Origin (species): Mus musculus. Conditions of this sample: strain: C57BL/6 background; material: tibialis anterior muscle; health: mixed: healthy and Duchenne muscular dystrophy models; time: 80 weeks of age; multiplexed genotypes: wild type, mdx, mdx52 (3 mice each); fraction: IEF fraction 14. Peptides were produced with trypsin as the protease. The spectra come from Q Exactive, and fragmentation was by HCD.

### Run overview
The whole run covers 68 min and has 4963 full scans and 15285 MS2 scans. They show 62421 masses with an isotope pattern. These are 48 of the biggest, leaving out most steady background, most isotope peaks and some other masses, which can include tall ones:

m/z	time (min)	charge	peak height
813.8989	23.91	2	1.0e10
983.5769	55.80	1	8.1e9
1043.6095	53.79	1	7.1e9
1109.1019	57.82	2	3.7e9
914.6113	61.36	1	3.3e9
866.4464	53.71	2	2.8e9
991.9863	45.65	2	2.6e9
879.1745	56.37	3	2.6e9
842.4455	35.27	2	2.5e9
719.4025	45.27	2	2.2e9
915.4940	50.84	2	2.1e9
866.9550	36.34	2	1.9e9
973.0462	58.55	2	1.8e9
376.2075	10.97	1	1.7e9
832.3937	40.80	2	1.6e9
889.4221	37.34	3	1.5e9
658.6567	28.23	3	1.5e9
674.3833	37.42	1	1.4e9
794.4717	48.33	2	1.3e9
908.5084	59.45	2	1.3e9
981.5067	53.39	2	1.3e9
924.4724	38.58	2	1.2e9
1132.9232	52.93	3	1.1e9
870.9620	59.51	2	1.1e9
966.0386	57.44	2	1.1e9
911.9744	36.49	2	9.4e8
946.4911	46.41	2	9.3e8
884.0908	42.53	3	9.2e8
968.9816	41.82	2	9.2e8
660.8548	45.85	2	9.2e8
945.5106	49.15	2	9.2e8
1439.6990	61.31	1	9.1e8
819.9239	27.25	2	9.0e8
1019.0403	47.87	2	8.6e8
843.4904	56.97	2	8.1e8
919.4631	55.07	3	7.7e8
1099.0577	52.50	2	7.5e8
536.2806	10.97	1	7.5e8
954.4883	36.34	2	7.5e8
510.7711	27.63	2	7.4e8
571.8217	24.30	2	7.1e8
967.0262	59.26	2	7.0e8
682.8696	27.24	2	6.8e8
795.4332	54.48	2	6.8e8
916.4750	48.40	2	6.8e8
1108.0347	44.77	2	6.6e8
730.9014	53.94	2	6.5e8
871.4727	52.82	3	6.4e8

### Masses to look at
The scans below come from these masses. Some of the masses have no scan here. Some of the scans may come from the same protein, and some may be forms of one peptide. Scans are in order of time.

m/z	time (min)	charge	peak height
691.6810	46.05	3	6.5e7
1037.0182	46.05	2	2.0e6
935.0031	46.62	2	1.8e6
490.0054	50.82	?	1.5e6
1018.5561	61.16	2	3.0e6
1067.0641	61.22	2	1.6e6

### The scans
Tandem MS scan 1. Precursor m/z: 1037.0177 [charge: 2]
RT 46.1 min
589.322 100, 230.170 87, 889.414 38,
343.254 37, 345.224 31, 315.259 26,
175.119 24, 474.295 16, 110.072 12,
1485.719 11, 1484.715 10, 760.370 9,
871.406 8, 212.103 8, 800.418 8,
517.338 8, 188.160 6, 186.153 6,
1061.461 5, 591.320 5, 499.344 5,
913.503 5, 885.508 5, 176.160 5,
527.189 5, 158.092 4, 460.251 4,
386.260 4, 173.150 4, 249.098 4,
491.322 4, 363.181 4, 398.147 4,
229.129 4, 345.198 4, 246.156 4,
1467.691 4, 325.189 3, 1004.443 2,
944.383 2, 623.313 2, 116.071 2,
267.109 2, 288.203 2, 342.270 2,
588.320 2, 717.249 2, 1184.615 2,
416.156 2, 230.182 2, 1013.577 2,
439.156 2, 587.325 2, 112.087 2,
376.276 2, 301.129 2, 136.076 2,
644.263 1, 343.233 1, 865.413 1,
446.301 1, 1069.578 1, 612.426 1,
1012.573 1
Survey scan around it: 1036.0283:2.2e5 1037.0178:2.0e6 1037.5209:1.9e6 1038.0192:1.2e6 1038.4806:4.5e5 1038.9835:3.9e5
Best match: (+229.16)-IMDPNIVGN(+0.98)EHYDVAR
ID confidence: 0.99
Fragment matches: 175.119 y1 | 246.156 y2 | 345.224 y3 | 460.251 y4 | 623.313 y5 | 760.370 y6 | 889.414 y7 | 1004.443 y8 | 1061.461 y9 | 1484.715 y13 | 343.254 b1 | 474.295 b2 | 589.322 b3 | 800.418 b5 | 913.503 b6 | 1012.573 b7 | 1184.615 b9 | 158.092 y1-NH3 | 229.129 y2-NH3 | 871.406 y7-H2O | 1467.691 y13-NH3 | 315.259 a1 | 446.301 a2 | 885.508 a6 | 212.103 internal PN | 249.098 internal EH-H2O | 267.109 internal EH | 301.129 internal HY | 325.189 internal PNI | 416.156 internal HYD | 439.156 internal GN(+0.98)EH | 110.072 immonium H | 112.087 immonium R-NH3 | 136.076 immonium Y | 230.170 tag ion | 1013.577 b7 isotope | 1485.719 y13 isotope

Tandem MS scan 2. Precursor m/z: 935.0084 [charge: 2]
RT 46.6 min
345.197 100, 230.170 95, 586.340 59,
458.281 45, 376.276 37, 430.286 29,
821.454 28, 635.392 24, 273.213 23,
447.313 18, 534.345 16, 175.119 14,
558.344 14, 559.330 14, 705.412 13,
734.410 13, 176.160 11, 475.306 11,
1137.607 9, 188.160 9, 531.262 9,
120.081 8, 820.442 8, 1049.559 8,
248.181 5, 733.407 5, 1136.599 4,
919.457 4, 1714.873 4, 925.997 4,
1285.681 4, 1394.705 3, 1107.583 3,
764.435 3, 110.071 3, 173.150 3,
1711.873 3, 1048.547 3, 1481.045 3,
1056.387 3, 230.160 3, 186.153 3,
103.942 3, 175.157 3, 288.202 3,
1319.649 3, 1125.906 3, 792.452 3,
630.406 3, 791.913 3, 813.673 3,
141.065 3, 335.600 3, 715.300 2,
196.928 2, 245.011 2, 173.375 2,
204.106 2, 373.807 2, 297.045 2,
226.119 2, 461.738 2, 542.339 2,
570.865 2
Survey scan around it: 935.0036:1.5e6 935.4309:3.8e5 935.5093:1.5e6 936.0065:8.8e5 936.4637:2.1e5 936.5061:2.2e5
Best match: (+229.16)-DLQFSDIGETSAK(+229.16)
ID confidence: 0.98
Fragment matches: 376.276 y1 | 447.313 y2 | 534.345 y3 | 635.392 y4 | 764.435 y5 | 821.454 y6 | 1049.559 y8 | 1136.599 y9 | 345.197 b1 | 458.281 b2 | 586.340 b3 | 733.407 b4 | 820.442 b5 | 1048.547 b7 | 1394.705 y11-NH3 | 430.286 a2 | 558.344 a3 | 705.412 a4 | 925.997 precursor-H2O^2 | 120.081 immonium F | 230.170 tag ion

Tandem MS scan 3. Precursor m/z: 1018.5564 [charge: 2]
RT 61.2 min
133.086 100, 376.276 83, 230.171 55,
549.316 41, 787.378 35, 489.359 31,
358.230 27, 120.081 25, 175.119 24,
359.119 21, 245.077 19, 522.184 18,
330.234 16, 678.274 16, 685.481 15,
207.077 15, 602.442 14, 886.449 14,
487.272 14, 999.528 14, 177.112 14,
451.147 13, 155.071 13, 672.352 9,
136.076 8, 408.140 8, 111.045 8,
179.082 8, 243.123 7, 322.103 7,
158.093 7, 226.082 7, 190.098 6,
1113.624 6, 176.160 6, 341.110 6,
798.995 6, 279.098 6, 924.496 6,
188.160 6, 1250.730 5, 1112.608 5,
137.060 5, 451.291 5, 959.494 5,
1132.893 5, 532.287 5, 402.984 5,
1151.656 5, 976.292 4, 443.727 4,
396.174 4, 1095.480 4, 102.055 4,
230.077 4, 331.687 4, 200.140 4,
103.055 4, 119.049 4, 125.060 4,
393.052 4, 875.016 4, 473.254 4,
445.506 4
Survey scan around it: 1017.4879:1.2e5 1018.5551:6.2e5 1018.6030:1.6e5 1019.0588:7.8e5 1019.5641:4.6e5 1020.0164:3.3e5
Best match: (+229.16)-QEGQDVLLFIDNIFR
ID confidence: 0.99
Fragment matches: 175.119 y1 | 549.316 y4 | 924.496 y7 | 358.230 b1 | 487.272 b2 | 672.352 b4 | 787.378 b5 | 886.449 b6 | 999.528 b7 | 1112.608 b8 | 158.093 y1-NH3 | 532.287 y4-NH3 | 330.234 a1 | 102.055 immonium E | 120.081 immonium F | 230.171 tag ion

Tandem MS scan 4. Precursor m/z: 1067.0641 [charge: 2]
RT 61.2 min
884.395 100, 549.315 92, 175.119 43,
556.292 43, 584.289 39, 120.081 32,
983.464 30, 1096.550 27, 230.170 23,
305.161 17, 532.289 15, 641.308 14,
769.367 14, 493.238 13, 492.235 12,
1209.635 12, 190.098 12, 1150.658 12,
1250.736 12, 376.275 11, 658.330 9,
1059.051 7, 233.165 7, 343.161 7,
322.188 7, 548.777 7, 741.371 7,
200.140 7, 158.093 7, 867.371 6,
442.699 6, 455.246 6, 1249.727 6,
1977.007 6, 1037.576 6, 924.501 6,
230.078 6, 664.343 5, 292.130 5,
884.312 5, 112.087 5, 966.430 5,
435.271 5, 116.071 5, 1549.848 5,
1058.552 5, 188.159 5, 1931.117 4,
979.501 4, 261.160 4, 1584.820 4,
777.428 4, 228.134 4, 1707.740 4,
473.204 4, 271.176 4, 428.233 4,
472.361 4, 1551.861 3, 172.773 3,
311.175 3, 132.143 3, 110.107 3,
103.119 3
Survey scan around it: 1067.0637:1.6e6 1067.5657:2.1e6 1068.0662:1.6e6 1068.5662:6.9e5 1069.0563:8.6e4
Relative to scan 3, this peptide measures about 97.02 Da heavier. Shared peaks include that scan's y1, y4 and y7. Moved by the same mass: that scan's b1 to 455.246 (b2 here), b2 to 584.289 (b3 here), b4 to 769.367 (b5 here), b5 to 884.395 (b6 here), b6 to 983.464 (b7 here).
Best match: (+229.16)-D(-18.01)QEGQDVLLFIDNIFR
ID confidence: 0.85
Runners-up: another sequence or form [0.15]
Fragment matches: 175.119 y1 | 322.188 y2 | 435.271 y3 | 549.315 y4 | 664.343 y5 | 777.428 y6 | 924.501 y7 | 1037.576 y8 | 1150.658 y9 | 1249.727 y10 | 1549.848 y13 | 455.246 b2 | 584.289 b3 | 641.308 b4 | 769.367 b5 | 884.395 b6 | 983.464 b7 | 1096.550 b8 | 1209.635 b9 | 1584.820 b12 | 158.093 y1-NH3 | 305.161 y2-NH3 | 532.289 y4-NH3 | 867.371 b6-NH3 | 966.430 b7-NH3 | 556.292 a3 | 741.371 a5 | 1058.552 precursor-NH3^2 | 200.140 internal NI-CO | 228.134 internal NI | 230.078 internal DN | 233.165 internal LF-CO | 261.160 internal LF | 343.161 internal QDV | 112.087 immonium R-NH3 | 120.081 immonium F | 230.170 tag ion | 1059.051 precursor-NH3^2 isotope

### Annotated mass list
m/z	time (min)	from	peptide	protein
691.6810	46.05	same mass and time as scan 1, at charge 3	(+229.16)-IMDPNIVGN(+0.98)EHYDVAR	Atp5f1b
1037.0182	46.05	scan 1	(+229.16)-IMDPNIVGN(+0.98)EHYDVAR	Atp5f1b
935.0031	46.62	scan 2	(+229.16)-DLQFSDIGETSAK(+229.16)	Tnxb
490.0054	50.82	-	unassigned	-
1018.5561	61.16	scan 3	(+229.16)-QEGQDVLLFIDNIFR	Atp5f1b
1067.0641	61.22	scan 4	(+229.16)-D(-18.01)QEGQDVLLFIDNIFR	Atp5f1b

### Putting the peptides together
- Scans 1, 3 and 4: 3 peptides of ATP synthase F(1) complex catalytic subunit beta, mitochondrial (Atp5f1b, P56480). These scans cover residues 295-310 and 407-422 of its 529 residues.